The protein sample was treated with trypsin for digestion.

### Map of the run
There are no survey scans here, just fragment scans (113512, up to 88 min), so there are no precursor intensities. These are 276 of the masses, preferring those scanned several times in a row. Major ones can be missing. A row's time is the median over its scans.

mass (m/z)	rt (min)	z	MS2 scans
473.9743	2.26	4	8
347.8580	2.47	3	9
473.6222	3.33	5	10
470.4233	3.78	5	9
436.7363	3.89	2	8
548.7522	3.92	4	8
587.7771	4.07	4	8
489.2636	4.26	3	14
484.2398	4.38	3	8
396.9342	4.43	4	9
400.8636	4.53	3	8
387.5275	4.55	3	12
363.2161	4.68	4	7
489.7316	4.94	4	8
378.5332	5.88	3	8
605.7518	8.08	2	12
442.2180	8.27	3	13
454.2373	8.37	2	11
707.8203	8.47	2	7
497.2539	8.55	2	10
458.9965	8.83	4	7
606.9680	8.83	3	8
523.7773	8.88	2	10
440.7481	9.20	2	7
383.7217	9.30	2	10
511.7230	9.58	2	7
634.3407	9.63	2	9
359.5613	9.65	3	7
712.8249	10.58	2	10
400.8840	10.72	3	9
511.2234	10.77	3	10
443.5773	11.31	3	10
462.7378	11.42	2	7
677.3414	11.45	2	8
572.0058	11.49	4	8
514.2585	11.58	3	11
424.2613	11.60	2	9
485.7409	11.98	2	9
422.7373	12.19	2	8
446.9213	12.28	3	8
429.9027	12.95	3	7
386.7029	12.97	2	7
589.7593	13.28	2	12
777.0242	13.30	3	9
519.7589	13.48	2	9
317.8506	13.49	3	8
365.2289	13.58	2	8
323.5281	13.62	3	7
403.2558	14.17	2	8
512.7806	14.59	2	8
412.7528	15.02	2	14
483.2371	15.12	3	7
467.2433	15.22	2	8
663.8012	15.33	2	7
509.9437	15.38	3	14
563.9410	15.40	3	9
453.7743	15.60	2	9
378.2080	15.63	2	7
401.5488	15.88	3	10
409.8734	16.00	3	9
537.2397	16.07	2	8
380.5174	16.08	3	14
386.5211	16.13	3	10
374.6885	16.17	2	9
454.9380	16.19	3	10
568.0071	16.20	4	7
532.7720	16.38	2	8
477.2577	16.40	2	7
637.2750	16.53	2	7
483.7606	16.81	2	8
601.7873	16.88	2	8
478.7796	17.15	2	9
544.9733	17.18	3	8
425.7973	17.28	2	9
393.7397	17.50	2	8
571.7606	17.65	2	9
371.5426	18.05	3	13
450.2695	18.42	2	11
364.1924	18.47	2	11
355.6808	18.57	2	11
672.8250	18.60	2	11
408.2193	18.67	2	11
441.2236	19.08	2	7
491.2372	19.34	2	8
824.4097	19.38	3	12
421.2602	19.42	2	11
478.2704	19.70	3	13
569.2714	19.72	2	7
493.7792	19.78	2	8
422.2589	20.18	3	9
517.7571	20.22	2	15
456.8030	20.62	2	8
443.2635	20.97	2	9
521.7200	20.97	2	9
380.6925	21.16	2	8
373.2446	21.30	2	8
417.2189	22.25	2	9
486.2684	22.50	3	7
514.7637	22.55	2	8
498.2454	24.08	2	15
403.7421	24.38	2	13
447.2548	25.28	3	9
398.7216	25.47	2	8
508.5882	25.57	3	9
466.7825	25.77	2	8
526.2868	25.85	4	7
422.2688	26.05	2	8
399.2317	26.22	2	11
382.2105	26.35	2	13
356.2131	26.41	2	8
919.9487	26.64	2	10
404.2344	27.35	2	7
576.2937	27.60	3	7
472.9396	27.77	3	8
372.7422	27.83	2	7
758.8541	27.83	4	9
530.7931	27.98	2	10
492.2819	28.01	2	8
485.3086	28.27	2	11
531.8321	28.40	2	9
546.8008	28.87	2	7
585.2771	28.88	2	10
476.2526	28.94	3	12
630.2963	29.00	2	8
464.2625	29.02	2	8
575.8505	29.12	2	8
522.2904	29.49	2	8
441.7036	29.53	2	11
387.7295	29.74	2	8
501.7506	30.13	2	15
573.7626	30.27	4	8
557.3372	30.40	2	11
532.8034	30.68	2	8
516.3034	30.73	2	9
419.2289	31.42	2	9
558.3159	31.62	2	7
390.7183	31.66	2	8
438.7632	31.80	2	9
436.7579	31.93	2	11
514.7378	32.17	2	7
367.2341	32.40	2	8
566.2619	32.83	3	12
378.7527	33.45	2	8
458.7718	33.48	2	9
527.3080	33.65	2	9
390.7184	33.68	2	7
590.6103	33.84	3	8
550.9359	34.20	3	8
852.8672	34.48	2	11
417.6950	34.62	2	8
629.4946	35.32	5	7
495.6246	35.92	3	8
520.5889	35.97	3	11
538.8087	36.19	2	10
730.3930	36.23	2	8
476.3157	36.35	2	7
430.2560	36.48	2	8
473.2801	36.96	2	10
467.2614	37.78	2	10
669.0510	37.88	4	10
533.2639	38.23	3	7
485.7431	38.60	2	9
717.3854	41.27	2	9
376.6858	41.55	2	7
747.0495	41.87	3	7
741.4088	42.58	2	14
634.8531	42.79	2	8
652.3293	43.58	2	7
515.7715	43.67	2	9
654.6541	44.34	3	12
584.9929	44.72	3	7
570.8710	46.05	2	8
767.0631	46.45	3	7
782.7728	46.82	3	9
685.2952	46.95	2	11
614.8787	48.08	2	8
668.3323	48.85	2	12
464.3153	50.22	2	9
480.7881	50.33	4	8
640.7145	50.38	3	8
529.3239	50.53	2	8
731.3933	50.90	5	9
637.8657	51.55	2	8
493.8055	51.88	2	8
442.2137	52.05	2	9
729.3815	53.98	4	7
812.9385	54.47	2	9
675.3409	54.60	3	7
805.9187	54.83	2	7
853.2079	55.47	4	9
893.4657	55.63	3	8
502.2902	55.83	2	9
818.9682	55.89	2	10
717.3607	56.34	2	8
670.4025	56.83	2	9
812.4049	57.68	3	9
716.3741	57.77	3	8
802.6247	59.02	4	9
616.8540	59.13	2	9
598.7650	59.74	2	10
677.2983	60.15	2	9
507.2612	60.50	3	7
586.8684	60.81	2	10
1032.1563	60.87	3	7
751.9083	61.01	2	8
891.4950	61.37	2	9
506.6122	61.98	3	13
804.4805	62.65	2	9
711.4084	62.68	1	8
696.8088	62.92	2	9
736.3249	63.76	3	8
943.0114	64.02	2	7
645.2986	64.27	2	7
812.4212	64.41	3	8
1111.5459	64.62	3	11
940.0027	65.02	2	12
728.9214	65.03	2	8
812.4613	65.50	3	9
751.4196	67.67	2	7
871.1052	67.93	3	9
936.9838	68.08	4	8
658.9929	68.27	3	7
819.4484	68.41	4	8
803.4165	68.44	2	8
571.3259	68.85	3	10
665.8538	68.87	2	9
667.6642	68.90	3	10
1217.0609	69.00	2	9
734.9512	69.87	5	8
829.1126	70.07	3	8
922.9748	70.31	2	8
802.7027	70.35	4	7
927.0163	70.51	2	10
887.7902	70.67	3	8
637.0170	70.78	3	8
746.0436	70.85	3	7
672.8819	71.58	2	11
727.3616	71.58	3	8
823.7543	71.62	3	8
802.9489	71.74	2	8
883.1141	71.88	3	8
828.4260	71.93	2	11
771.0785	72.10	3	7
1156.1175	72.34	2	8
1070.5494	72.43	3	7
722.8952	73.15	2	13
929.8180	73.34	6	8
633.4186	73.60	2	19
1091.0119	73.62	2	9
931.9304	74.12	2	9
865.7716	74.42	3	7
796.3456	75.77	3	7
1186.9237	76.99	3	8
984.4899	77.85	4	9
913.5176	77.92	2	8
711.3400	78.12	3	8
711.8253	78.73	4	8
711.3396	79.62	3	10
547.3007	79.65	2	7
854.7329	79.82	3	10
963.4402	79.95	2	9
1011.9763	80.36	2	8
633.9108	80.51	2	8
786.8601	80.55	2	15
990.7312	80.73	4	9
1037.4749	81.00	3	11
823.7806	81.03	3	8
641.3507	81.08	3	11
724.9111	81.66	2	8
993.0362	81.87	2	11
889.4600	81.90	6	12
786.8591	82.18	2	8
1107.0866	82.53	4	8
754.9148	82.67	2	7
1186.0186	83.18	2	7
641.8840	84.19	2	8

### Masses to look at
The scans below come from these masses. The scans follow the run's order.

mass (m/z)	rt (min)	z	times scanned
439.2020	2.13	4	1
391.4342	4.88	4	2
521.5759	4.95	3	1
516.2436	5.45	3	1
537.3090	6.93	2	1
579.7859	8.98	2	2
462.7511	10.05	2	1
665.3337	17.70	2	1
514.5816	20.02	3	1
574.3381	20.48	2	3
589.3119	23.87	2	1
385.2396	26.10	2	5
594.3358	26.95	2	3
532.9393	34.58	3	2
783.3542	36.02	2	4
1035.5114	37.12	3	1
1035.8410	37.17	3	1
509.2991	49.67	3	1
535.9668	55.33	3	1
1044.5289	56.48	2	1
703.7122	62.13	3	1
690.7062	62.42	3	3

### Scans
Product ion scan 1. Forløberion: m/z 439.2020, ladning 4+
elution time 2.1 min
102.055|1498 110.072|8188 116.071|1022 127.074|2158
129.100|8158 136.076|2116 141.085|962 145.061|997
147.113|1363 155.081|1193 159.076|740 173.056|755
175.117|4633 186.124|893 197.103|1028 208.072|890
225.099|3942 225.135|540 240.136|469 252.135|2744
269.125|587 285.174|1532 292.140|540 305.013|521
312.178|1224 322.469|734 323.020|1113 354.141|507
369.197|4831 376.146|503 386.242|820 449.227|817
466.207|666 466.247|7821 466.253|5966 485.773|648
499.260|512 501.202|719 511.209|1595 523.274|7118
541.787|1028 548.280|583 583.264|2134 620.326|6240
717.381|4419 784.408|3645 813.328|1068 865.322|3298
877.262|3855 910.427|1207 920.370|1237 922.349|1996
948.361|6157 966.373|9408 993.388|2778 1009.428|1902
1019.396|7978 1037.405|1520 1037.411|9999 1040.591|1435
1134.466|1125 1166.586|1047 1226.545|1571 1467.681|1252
What each peak is: y_1 +R = 175.117, y_2 +H = 312.178, y_3 +G = 369.197, y_4 +P = 466.253, y_5 +G = 523.274, y_6 +P = 620.326, y_7 +P = 717.381, b_2 +SH = 225.099, b_3 +E = 354.141, b_6^2 +EMH = 376.146, b_7 +N = 865.322, b_8 +T = 966.373, b_9 +A = 1037.411, b_10 +P = 1134.466, y_4-17 = 449.227, b_8-18 = 948.361, b_9-18 = 1019.396, a_2 = 197.103, internal PG = 155.081, internal PPG = 252.135, internal PGH = 292.140, immonium E = 102.055, immonium H = 110.072
First choice: SHEEMHNTAPPGPGHR (firm, 99%)

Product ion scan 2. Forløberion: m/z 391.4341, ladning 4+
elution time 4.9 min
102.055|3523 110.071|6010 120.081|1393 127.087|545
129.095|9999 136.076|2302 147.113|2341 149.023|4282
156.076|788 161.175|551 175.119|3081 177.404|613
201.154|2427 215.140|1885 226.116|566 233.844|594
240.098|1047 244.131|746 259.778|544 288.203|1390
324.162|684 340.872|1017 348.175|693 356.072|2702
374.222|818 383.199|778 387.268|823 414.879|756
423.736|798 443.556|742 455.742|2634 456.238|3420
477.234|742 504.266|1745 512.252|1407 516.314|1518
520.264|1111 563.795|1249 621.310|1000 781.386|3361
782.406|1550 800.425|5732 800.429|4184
What each peak is: y_1 +R = 175.119, y_2 +I = 288.203, y_3 +V = 387.268, y_4 +E = 516.314, y_6 +EH = 782.406, y_9^2 +TDK = 563.795, y_10^2 +D = 621.310, y_11^3 +S = 443.556, y_6-17^2 = 383.199, y_8-18^2 = 504.266, immonium E = 102.055, immonium H = 110.071
First choice: M[Oxidation]SSDTDKEHEVIR (firm, 99%)

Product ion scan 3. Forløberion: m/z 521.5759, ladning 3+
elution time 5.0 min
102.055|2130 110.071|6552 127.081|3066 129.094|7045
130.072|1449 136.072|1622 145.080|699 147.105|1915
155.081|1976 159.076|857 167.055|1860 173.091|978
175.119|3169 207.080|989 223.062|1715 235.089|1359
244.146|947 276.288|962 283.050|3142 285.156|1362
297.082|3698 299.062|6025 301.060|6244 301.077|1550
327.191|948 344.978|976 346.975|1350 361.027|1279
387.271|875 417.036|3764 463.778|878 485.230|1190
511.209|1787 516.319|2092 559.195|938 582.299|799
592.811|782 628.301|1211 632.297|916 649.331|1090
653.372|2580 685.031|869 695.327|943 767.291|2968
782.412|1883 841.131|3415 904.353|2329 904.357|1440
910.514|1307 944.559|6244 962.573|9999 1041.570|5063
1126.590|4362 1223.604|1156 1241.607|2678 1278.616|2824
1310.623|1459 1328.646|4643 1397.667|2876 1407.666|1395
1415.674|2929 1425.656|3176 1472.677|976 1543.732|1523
The same neutral mass as scan 2, in a different charge state and at about the same time. Shared peaks include scan 2's y_1, y_3, y_4 and y_6.
What each peak is: y_1 +R = 175.119, y_3 +VI = 387.271, y_4 +E = 516.319, y_5 +H = 653.372, y_5^2 = 327.191, y_6 +E = 782.412, y_7 +K = 910.514, y_9 +TD = 1126.590, y_10 +D = 1241.607, y_11 +S = 1328.646, y_12 +S = 1415.674, y_10-18 = 1223.604, y_11-18 = 1310.623, y_12-18 = 1397.667, a_2 = 207.080, immonium E = 102.055, immonium H = 110.071
First choice: M[Oxidation]SSDTDKEHEVIR (firm, 99%)

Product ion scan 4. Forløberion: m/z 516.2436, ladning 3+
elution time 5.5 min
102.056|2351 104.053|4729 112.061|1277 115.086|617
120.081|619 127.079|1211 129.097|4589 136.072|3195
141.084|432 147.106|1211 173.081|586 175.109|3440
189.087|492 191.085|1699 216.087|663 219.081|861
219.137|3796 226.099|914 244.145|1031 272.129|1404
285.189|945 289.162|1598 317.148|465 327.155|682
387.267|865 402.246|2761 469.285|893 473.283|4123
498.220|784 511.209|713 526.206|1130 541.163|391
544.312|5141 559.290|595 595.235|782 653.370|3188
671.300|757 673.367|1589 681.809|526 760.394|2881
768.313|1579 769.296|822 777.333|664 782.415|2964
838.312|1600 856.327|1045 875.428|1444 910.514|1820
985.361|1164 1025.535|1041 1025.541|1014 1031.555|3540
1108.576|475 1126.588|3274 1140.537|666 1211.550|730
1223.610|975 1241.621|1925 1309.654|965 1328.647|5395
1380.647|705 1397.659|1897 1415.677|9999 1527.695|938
Relative to scan 3, the neutral mass is about 16.00 Da lighter. Recurring here: that scan's y_3, y_5, y_6, y_7, y_9, y_10, y_11 and y_12.
What each peak is: y_3 +VIR = 387.267, y_5 +HE = 653.370, y_6 +E = 782.415, y_7 +K = 910.514, y_8 +D = 1025.535, y_9 +T = 1126.588, y_10 +D = 1241.621, y_11 +S = 1328.647, y_12 +S = 1415.677, b_2 +MS = 219.081, y_9-18 = 1108.576, y_10-18 = 1223.610, y_12-18 = 1397.659, a_2 = 191.085, immonium E = 102.056, immonium M = 104.053
First choice: MSSDTDKEHEVIR (firm, 99%)
Probable second peptide in the scan: QNYHQDSEAAINR (3+), giving y_2 = 289.162, y_3 = 402.246, y_4 = 473.283, y_6 = 673.367, y_7 = 760.394, y_8 = 875.428, y_10 = 1140.537

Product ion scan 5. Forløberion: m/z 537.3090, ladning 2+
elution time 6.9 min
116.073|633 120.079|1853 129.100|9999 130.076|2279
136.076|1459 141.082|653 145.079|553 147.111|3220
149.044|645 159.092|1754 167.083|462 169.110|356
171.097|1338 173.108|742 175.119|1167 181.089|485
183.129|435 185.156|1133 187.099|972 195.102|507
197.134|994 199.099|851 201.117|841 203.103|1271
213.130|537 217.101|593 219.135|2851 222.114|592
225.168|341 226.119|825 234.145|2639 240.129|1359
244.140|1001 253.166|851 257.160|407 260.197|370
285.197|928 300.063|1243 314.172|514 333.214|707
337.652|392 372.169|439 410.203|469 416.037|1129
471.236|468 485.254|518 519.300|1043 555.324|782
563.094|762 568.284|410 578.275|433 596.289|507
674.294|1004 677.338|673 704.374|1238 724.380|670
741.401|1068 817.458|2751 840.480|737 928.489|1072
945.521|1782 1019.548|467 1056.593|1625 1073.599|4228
What each peak is: y_1 +K = 147.111, y_2 +S = 234.145, y_3 +V = 333.214, y_4 +W = 519.300, y_6 +NA = 704.374, y_7 +I = 817.458, y_8 +Q = 945.521, b_2 +KQ = 257.160, b_5 +INA = 555.324, b_6 +W = 741.401, b_7 +V = 840.480, y_8-17 = 928.489, b_2-17 = 240.129, b_6-17 = 724.380, internal NAW = 372.169, internal NAWV = 471.236, internal INAW = 485.254, immonium W = 159.092
First choice: KQINAWVSK (firm, 99%)

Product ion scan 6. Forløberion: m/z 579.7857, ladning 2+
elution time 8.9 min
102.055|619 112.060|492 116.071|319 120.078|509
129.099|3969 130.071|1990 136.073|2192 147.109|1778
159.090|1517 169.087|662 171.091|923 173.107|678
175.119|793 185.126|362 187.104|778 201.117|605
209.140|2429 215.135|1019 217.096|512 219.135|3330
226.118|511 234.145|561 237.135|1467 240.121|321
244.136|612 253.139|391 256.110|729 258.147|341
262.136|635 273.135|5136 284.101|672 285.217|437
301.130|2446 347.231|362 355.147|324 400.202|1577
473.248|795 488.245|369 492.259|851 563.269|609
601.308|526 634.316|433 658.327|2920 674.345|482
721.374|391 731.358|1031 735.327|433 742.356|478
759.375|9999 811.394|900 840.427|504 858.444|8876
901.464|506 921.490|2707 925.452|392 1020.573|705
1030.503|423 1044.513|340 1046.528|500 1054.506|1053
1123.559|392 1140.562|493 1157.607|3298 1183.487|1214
What each peak is: y_1 +R = 175.119, y_5 = 473.248, y_6 +Q = 601.308, y_7 +G = 658.327, y_8 +T = 759.375, y_9 +V = 858.444, b_2 +NW = 301.130, b_3 +V = 400.202, y_9-18 = 840.427, b_2-17 = 284.101, a_2 = 273.135, internal VTG = 258.147, immonium W = 159.090
First choice: NWVTGQGSGPR (firm, 99%)

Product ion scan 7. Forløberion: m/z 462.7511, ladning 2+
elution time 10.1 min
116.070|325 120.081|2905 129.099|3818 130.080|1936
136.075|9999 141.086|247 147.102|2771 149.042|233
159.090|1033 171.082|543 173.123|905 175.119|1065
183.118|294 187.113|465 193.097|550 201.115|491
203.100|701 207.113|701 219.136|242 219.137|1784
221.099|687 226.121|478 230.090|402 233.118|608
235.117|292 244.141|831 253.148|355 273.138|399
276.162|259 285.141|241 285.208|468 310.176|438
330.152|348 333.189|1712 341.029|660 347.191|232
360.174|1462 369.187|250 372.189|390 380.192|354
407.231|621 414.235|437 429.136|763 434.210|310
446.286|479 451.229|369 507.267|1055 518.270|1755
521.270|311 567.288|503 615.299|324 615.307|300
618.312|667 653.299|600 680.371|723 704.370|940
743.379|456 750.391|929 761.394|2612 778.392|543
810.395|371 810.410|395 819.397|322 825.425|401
What each peak is: y_1 +R = 175.119, y_2 +T = 276.162, y_5 +YGA = 567.288, y_6 +I = 680.371, b_4 = 521.270, b_7 +GAT = 750.391, immonium Y = 136.075
First choice: MIIYGATR (tentative, 45%)

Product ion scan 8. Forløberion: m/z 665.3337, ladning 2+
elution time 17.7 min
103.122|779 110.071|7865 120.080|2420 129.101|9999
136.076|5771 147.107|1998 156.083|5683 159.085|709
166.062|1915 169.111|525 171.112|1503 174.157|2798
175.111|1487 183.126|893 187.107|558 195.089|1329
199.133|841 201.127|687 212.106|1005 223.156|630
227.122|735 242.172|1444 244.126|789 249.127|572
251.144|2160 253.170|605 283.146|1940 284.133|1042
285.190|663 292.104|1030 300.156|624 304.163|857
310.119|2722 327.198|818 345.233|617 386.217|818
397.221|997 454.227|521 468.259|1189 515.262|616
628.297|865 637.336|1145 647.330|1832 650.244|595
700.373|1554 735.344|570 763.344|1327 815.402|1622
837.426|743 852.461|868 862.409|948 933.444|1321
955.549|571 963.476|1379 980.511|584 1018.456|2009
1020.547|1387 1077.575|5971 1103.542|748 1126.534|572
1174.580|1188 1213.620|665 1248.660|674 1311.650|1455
What each peak is: y_3 +GAH = 284.133, y_4 +L = 397.221, y_5 +A = 468.259, y_10 = 1020.547, b_2 +HG = 195.089, b_3 +D = 310.119, b_6 +PEN = 650.244, b_7 +I = 763.344, b_8 +V = 862.409, b_9 +A = 933.444, b_11 +LG = 1103.542, b_12 +A = 1174.580, b_3-18 = 292.104, b_10-17^2 = 515.262, a_7 = 735.344, immonium H = 110.071
First choice: HGDPENIVALGAH (firm, 99%)

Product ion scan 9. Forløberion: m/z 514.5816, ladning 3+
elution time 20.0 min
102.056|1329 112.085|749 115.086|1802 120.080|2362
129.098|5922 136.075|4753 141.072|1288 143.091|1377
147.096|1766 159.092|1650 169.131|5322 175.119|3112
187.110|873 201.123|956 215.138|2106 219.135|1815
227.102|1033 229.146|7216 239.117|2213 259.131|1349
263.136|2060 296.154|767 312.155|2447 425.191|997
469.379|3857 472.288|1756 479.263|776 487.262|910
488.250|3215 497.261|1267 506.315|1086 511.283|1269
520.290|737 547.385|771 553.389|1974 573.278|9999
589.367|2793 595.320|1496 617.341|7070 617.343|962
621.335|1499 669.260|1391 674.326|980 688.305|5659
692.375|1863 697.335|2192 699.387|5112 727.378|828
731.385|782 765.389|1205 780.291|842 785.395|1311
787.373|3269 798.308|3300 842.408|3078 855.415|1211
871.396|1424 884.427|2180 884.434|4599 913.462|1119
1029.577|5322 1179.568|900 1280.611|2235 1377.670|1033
What each peak is: y_1 +R = 175.119, y_4 +AIF = 506.315, y_5 +D = 621.335, y_6 +A = 692.375, y_10 = 1179.568, y_11 +T = 1280.611, y_12 +P = 1377.670, b_7^2 = 425.191, immonium E = 102.056, immonium F = 120.080, immonium Y = 136.075
First choice: YPTDEDKADAIFR picked at isotope +1 (good, 90%)

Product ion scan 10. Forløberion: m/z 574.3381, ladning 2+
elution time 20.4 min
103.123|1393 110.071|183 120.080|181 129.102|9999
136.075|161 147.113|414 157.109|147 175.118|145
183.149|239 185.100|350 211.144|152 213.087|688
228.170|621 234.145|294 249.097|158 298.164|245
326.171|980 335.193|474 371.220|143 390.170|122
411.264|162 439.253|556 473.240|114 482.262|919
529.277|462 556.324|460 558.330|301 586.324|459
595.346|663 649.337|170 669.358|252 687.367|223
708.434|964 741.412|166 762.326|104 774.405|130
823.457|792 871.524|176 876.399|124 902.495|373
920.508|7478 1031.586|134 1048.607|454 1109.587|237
What each peak is: y_1 +K = 147.113, y_2 +S = 234.145, y_3 +T = 335.193, y_4 +F = 482.262, y_5 +L = 595.346, y_6 +I = 708.434, y_7 +D = 823.457, y_8 +P = 920.508, y_9 +K = 1048.607, b_2 +VK = 228.170, y_1-18 = 129.102, y_8-18 = 902.495, y_9-17 = 1031.586, b_2-17 = 211.144, internal PD = 213.087, internal PDI = 326.171, internal PDIL = 439.253, internal PDILF = 586.324, internal PDILFT = 687.367, immonium F = 120.080
First choice: VKPDILFTSK (firm, 99%)

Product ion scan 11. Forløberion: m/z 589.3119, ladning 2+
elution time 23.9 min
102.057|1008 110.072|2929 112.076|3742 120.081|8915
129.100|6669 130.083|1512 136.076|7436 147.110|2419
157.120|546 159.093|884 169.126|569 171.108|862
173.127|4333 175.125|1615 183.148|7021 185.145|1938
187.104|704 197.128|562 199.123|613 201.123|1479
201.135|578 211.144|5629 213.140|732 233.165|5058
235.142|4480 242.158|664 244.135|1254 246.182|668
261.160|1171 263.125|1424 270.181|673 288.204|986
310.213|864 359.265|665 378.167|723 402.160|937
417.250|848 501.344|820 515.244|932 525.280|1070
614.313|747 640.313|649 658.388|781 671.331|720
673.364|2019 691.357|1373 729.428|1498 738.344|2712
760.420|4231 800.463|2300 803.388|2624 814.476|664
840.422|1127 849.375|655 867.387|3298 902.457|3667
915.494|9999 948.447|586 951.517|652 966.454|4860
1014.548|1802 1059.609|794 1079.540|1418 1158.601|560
What each peak is: y_2 +IR = 288.204, y_3 +E = 417.250, y_5 +QI = 658.388, y_6 +A = 729.428, y_7 +A = 800.463, y_8 +D = 915.494, y_9 +V = 1014.548, b_3 +YVD = 378.167, a_2 = 235.142, immonium Y = 136.076
First choice: YVDAAQIEIR (firm, 99%)

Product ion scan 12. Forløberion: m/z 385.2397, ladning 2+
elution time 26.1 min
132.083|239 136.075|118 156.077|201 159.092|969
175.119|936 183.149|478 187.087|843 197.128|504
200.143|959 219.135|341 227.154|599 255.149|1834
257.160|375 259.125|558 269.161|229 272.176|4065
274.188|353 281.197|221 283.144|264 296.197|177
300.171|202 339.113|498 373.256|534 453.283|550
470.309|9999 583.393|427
What each peak is: no ion series assigned
First choice: unidentified

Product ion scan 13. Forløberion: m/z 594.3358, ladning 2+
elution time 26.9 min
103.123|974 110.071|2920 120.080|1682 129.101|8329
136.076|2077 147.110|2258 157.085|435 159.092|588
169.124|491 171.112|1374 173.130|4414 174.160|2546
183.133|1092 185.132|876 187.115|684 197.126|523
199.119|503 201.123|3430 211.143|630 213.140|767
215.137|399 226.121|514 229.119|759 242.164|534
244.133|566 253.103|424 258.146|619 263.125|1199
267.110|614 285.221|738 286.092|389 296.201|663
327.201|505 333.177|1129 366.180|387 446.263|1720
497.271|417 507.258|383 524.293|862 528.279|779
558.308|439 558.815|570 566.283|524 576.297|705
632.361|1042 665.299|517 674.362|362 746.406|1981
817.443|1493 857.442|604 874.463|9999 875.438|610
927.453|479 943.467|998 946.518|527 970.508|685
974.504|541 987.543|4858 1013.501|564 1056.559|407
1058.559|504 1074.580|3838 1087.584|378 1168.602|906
What each peak is: y_1 +K = 147.110, y_3 +AD = 333.177, y_4 +L = 446.263, y_6 +SV = 632.361, y_7 +N = 746.406, y_8 +A = 817.443, y_9 +G = 874.463, y_10 +I = 987.543, y_11 +S = 1074.580, b_2 +IS = 201.123, y_1-18 = 129.101, y_2-18 = 244.133, y_9-17 = 857.442, y_11-18 = 1056.559, b_3-18 = 296.201, a_2 = 173.130, internal IG = 171.112, internal SIG = 258.146
First choice: ISIGANSVLADK (firm, 99%)

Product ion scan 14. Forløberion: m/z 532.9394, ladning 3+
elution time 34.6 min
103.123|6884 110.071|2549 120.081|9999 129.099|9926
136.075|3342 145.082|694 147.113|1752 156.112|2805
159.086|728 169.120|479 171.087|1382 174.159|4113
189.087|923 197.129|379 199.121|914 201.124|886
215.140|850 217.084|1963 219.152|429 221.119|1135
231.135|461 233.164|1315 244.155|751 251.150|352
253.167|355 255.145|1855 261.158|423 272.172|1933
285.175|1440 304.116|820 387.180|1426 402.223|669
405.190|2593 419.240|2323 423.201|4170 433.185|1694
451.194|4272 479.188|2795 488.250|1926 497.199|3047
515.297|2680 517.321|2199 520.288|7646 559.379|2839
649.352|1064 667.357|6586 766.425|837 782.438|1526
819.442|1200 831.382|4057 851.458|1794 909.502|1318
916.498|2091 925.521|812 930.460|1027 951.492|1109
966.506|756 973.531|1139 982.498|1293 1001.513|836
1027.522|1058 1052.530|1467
What each peak is: y_2 +PR = 272.172, y_3 +F = 419.240, y_4 +T = 520.288, y_5 +F = 667.357, y_6 +V = 766.425, y_9 +DGN = 1052.530, b_2 +TD = 217.084, b_3 +S = 304.116, b_8 = 831.382, b_9 +V = 930.460, y_2-17 = 255.145, y_5-18 = 649.352, a_2 = 189.087, immonium F = 120.081
First choice: TDSIKDGNVFTFPR (firm, 99%)

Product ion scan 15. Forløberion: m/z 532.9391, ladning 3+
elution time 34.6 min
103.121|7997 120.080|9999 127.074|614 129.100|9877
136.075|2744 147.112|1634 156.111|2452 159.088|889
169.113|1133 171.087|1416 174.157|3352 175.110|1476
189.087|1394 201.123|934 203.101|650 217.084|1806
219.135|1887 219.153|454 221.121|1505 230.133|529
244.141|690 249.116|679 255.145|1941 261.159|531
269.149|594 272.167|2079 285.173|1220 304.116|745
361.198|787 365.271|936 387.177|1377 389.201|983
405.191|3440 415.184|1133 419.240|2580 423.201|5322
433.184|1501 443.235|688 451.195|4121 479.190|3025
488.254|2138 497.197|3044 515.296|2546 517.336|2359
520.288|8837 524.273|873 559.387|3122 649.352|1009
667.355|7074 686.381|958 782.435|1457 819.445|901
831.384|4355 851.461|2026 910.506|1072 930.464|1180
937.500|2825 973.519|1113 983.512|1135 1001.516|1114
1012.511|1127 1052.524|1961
The same precursor as scan 14 and at about the same time. Shared peaks include scan 14's b_3, b_8, b_9, y_2, y_3, y_4, y_5 and y_9.
What each peak is: y_2 +PR = 272.167, y_3 +F = 419.240, y_4 +T = 520.288, y_5 +F = 667.355, y_8 +GNV = 937.500, y_9 +D = 1052.524, b_2 +TD = 217.084, b_3 +S = 304.116, b_8 = 831.384, b_9 +V = 930.464, y_2-17 = 255.145, y_5-18 = 649.352, a_2 = 189.087, immonium F = 120.080
First choice: TDSIKDGNVFTFPR (firm, 99%)

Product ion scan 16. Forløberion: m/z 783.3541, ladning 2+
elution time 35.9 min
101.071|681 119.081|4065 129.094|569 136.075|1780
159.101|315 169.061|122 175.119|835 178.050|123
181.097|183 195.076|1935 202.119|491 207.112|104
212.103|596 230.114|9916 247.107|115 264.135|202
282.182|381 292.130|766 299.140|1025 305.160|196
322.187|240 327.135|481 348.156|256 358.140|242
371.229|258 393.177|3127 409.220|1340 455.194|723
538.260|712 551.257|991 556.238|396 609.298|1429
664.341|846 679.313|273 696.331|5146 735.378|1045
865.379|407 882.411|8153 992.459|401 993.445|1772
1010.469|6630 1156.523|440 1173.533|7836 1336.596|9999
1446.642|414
What each peak is: y_1 +R = 175.119, y_2 +F = 322.187, y_3 +S = 409.220, y_4 +E = 538.260, y_5 +A = 609.298, y_6 +S = 696.331, y_7 +W = 882.411, y_8 +Q = 1010.469, y_9 +Y = 1173.533, y_10 +Y = 1336.596, b_2 +TQ = 230.114, b_3 +Y = 393.177, b_4 +Y = 556.238, y_2-17 = 305.160, y_7-17 = 865.379, y_8-18 = 992.459, y_8-17 = 993.445, y_11-18 = 1446.642, b_2-18 = 212.103, a_2 = 202.119, internal QY-28 = 264.135, internal QY = 292.130, internal YY-28 = 299.140, internal YY = 327.135, internal QYY = 455.194, immonium Q = 101.071, immonium Y = 136.075
First choice: TQYYQWSAESFR (firm, 99%)

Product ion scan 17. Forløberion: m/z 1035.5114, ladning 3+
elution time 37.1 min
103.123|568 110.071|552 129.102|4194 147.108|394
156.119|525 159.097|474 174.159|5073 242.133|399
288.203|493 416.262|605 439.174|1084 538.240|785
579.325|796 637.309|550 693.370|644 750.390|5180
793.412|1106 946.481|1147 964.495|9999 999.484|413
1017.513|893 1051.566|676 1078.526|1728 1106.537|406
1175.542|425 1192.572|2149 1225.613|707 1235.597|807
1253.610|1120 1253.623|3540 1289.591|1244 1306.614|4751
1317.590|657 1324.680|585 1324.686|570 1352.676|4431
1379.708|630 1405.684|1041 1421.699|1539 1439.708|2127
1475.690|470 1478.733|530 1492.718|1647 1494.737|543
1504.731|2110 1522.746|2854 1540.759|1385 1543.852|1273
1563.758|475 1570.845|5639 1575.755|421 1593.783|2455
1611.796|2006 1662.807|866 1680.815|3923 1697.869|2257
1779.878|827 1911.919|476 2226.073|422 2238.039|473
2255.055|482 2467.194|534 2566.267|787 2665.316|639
What each peak is: y_2 +LR = 288.203, y_3 +Q = 416.262, y_4 +Y = 579.325, y_5 +N = 693.370, y_6 +G = 750.390, y_9 +DNV = 1078.526, y_10 +N = 1192.572, y_11 +N = 1306.614, y_12 +V = 1405.684, y_13 +S = 1492.718, y_14 +A = 1563.758, y_18^2 = 999.484, y_22 = 2467.194, y_23 +V = 2566.267, y_24 +V = 2665.316, b_3 +WDH = 439.174, b_4 +V = 538.240, b_5 +V = 637.309, b_6 +R = 793.412, b_9 +PES = 1106.537, b_10 +F = 1253.610, b_11 +V = 1352.676, b_12 +S = 1439.708, b_13 +T = 1540.759, b_14 +A = 1611.796, b_17 +SVN = 1911.919, b_20 +NDN = 2255.055, y_8-17 = 946.481, y_10-17 = 1175.542, y_11-17 = 1289.591, y_13-17 = 1475.690, b_10-18 = 1235.597, b_12-18 = 1421.699, b_13-18 = 1522.746, b_14-18 = 1593.783, b_15-18 = 1680.815, b_16-18 = 1779.878, b_20-17 = 2238.039, a_10 = 1225.613, a_11 = 1324.680, immonium H = 110.071
First choice: WDHVVRPESFVSTASVNNDNVGNYQLR picked at isotope +1 (firm, 98%)

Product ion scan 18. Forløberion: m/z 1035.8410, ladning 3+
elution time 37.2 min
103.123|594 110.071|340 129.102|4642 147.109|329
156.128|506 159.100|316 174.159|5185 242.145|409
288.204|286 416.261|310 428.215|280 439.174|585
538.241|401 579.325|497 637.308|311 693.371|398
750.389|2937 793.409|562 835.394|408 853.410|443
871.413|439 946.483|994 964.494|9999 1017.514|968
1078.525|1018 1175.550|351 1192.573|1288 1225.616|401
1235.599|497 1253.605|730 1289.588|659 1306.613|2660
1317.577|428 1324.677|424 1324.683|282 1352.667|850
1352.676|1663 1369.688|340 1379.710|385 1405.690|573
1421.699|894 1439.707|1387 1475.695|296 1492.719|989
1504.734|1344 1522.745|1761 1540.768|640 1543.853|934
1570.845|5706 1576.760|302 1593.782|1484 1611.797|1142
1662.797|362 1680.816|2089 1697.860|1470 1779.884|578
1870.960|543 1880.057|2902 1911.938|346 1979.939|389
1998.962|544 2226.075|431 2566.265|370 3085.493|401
What each peak is: y_2 +LR = 288.204, y_3 +Q = 416.261, y_4 +Y = 579.325, y_5 +N = 693.371, y_6 +G = 750.389, y_9 +DNV = 1078.525, y_10 +N = 1192.573, y_11 +N = 1306.613, y_12 +V = 1405.690, y_13 +S = 1492.719, y_23 = 2566.265, b_3 +WDH = 439.174, b_4 +V = 538.241, b_5 +V = 637.308, b_6 +R = 793.409, b_10 = 1253.605, b_11 +V = 1352.676, b_12 +S = 1439.707, b_13 +T = 1540.768, b_14 +A = 1611.797, b_17 +SVN = 1911.938, y_8-17 = 946.483, y_10-17 = 1175.550, y_11-17 = 1289.588, y_13-17 = 1475.695, b_10-18 = 1235.599, b_12-18 = 1421.699, b_13-18 = 1522.745, b_14-18 = 1593.782, b_15-18 = 1680.816, b_16-18 = 1779.884, a_10 = 1225.616, a_11 = 1324.683, immonium H = 110.071
First choice: WDHVVRPESFVSTASVNNDNVGNYQLR picked at isotope +2 (firm, 99%)

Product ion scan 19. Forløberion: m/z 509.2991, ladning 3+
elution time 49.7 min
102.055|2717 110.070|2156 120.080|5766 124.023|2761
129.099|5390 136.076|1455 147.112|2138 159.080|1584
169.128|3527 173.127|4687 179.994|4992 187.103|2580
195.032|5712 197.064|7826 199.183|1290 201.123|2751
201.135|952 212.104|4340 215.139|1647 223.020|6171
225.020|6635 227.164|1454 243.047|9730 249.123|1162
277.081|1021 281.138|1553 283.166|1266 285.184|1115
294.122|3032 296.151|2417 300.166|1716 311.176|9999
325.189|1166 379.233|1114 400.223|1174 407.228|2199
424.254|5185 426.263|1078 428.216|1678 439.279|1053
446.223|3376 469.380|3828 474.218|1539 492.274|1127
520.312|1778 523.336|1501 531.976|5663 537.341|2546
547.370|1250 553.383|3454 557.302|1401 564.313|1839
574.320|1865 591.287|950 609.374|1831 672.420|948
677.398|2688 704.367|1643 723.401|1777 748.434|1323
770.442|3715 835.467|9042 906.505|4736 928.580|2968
What each peak is: y_1 +K = 147.112, y_5 = 574.320, y_7 +PV = 770.442, b_2 +TV = 201.123, y_5-17 = 557.302, a_2 = 173.127, immonium E = 102.055
First choice: TVVTLLEPVQGEIK (good, 90%)

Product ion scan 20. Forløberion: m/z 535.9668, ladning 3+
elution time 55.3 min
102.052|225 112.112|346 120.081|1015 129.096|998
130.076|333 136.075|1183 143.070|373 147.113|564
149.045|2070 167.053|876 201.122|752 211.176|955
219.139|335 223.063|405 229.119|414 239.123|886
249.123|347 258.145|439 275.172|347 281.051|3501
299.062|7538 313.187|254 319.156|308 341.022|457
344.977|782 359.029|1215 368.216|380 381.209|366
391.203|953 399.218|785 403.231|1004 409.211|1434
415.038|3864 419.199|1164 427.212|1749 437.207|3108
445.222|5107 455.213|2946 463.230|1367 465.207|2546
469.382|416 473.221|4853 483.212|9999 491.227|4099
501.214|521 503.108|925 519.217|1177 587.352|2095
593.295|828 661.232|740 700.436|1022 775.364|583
What each peak is: y_1 +K = 147.113, y_2 +Q = 275.172, y_4 +GA = 403.231, y_6 +LA = 587.352, y_7 +I = 700.436, b_2 +ID = 229.119, y_2-17 = 258.145, b_7-18 = 775.364, a_2 = 201.122, immonium Y = 136.075
First choice: IDISNYSLILAGAQK (good, 90%)

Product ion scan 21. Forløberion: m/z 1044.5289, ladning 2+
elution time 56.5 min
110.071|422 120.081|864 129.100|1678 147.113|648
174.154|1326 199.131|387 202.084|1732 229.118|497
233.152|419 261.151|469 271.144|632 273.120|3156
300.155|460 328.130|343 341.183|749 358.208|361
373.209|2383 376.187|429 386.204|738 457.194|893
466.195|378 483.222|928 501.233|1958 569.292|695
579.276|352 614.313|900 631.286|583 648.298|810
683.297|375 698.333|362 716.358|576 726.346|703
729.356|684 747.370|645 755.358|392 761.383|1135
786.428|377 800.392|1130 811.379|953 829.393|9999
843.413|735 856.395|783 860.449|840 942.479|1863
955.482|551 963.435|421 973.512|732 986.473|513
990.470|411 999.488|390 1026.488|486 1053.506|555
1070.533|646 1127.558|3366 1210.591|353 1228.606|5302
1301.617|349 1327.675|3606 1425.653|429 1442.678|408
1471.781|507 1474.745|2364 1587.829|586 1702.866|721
What each peak is: y_1 +K = 147.113, y_3 +PE = 373.209, y_7 = 829.393, y_8 +I = 942.479, y_9 +Q = 1070.533, y_10 +G = 1127.558, y_11 +T = 1228.606, y_12 +V = 1327.675, y_13 +F = 1474.745, y_14 +L = 1587.829, y_15 +D = 1702.866, b_2 +SN = 202.084, b_3 +A = 273.120, b_4 +I = 386.204, b_5 +D = 501.233, b_6 +L = 614.313, b_7 +F = 761.383, b_8 +V = 860.449, y_7-18 = 811.379, y_9-17 = 1053.506, y_11-18 = 1210.591, y_13-17^2 = 729.356, b_5-18 = 483.222, a_4 = 358.208, internal ID = 229.118, internal AID = 300.155, internal DLF = 376.187, internal PTEE = 457.194, immonium F = 120.081
First choice: SNAIDLFVTGQIPTEEPEK (firm, 99%)

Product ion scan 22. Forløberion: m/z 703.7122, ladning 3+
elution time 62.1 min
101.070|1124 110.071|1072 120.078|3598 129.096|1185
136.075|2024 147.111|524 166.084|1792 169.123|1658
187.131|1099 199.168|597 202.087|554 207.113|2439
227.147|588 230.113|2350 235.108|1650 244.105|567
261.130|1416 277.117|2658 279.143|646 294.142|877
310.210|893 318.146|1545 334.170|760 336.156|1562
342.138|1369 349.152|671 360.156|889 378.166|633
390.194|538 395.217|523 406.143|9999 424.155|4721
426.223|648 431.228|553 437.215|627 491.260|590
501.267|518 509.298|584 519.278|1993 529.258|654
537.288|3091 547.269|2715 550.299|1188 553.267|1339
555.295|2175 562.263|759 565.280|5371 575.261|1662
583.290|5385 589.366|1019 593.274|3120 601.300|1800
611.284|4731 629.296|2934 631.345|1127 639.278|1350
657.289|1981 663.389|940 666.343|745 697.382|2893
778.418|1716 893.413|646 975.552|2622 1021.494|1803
What each peak is: y_1 +K = 147.111, y_4 +AGD = 390.194, y_5 +Y = 553.267, y_6 +I = 666.343, y_9 +PVL = 975.552, b_4 = 437.215, b_5 +L = 550.299, b_6 +L = 663.389, b_7 +D = 778.418, b_9 +QD = 1021.494, immonium Q = 101.070, immonium H = 110.071, immonium Y = 136.075
First choice: HVAELLDQDLPVLIYAGDK (good, 90%)

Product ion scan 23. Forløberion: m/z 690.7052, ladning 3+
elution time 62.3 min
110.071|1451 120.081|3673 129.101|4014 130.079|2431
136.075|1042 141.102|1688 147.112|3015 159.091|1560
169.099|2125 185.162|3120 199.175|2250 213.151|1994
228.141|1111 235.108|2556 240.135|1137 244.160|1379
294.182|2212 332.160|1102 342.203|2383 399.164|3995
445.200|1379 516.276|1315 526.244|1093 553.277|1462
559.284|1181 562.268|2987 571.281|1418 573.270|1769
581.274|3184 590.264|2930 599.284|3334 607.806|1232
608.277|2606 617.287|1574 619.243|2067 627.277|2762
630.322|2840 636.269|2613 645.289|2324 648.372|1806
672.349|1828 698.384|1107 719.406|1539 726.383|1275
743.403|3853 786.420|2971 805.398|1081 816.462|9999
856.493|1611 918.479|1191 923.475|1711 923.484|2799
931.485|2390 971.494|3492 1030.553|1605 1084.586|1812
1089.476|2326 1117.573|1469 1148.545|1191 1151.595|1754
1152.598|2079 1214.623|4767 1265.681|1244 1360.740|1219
What each peak is: y_1 +K = 147.112, y_5 = 648.372, y_6 +A = 719.406, y_7 +P = 816.462, y_8 +D = 931.485, y_9 +W = 1117.573, y_9^2 = 559.284, y_10 +P = 1214.623, y_10^2 = 607.806, b_2 +AP = 169.099, b_3 +A = 240.135, b_5 +YI = 516.276, b_6 +N = 630.322, b_7 +L = 743.403, b_8 +L = 856.493, y_1-18 = 129.101, b_7-17 = 726.383, a_2 = 141.102, internal PAY = 332.160, internal PWD = 399.164, immonium F = 120.081, immonium Y = 136.075, immonium W = 159.091
First choice: APAYINLLPWDPAFEKPK (firm, 99%)

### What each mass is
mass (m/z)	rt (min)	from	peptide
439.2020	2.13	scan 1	SHEEMHNTAPPGPGHR
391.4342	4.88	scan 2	M[Oxidation]SSDTDKEHEVIR
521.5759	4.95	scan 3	M[Oxidation]SSDTDKEHEVIR
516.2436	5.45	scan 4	MSSDTDKEHEVIR
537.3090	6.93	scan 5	KQINAWVSK
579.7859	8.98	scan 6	NWVTGQGSGPR
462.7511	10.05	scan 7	MIIYGATR (only a guess)
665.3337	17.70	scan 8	HGDPENIVALGAH
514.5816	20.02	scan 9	YPTDEDKADAIFR picked at isotope +1
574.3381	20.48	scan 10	VKPDILFTSK
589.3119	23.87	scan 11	YVDAAQIEIR
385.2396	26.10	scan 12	unlabelled
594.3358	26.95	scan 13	ISIGANSVLADK
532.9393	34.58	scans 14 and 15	TDSIKDGNVFTFPR
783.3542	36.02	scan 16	TQYYQWSAESFR
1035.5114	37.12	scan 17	WDHVVRPESFVSTASVNNDNVGNYQLR picked at isotope +1
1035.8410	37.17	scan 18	WDHVVRPESFVSTASVNNDNVGNYQLR picked at isotope +2
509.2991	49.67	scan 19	TVVTLLEPVQGEIK
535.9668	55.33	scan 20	IDISNYSLILAGAQK
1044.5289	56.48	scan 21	SNAIDLFVTGQIPTEEPEK
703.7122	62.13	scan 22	HVAELLDQDLPVLIYAGDK
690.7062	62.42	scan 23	APAYINLLPWDPAFEKPK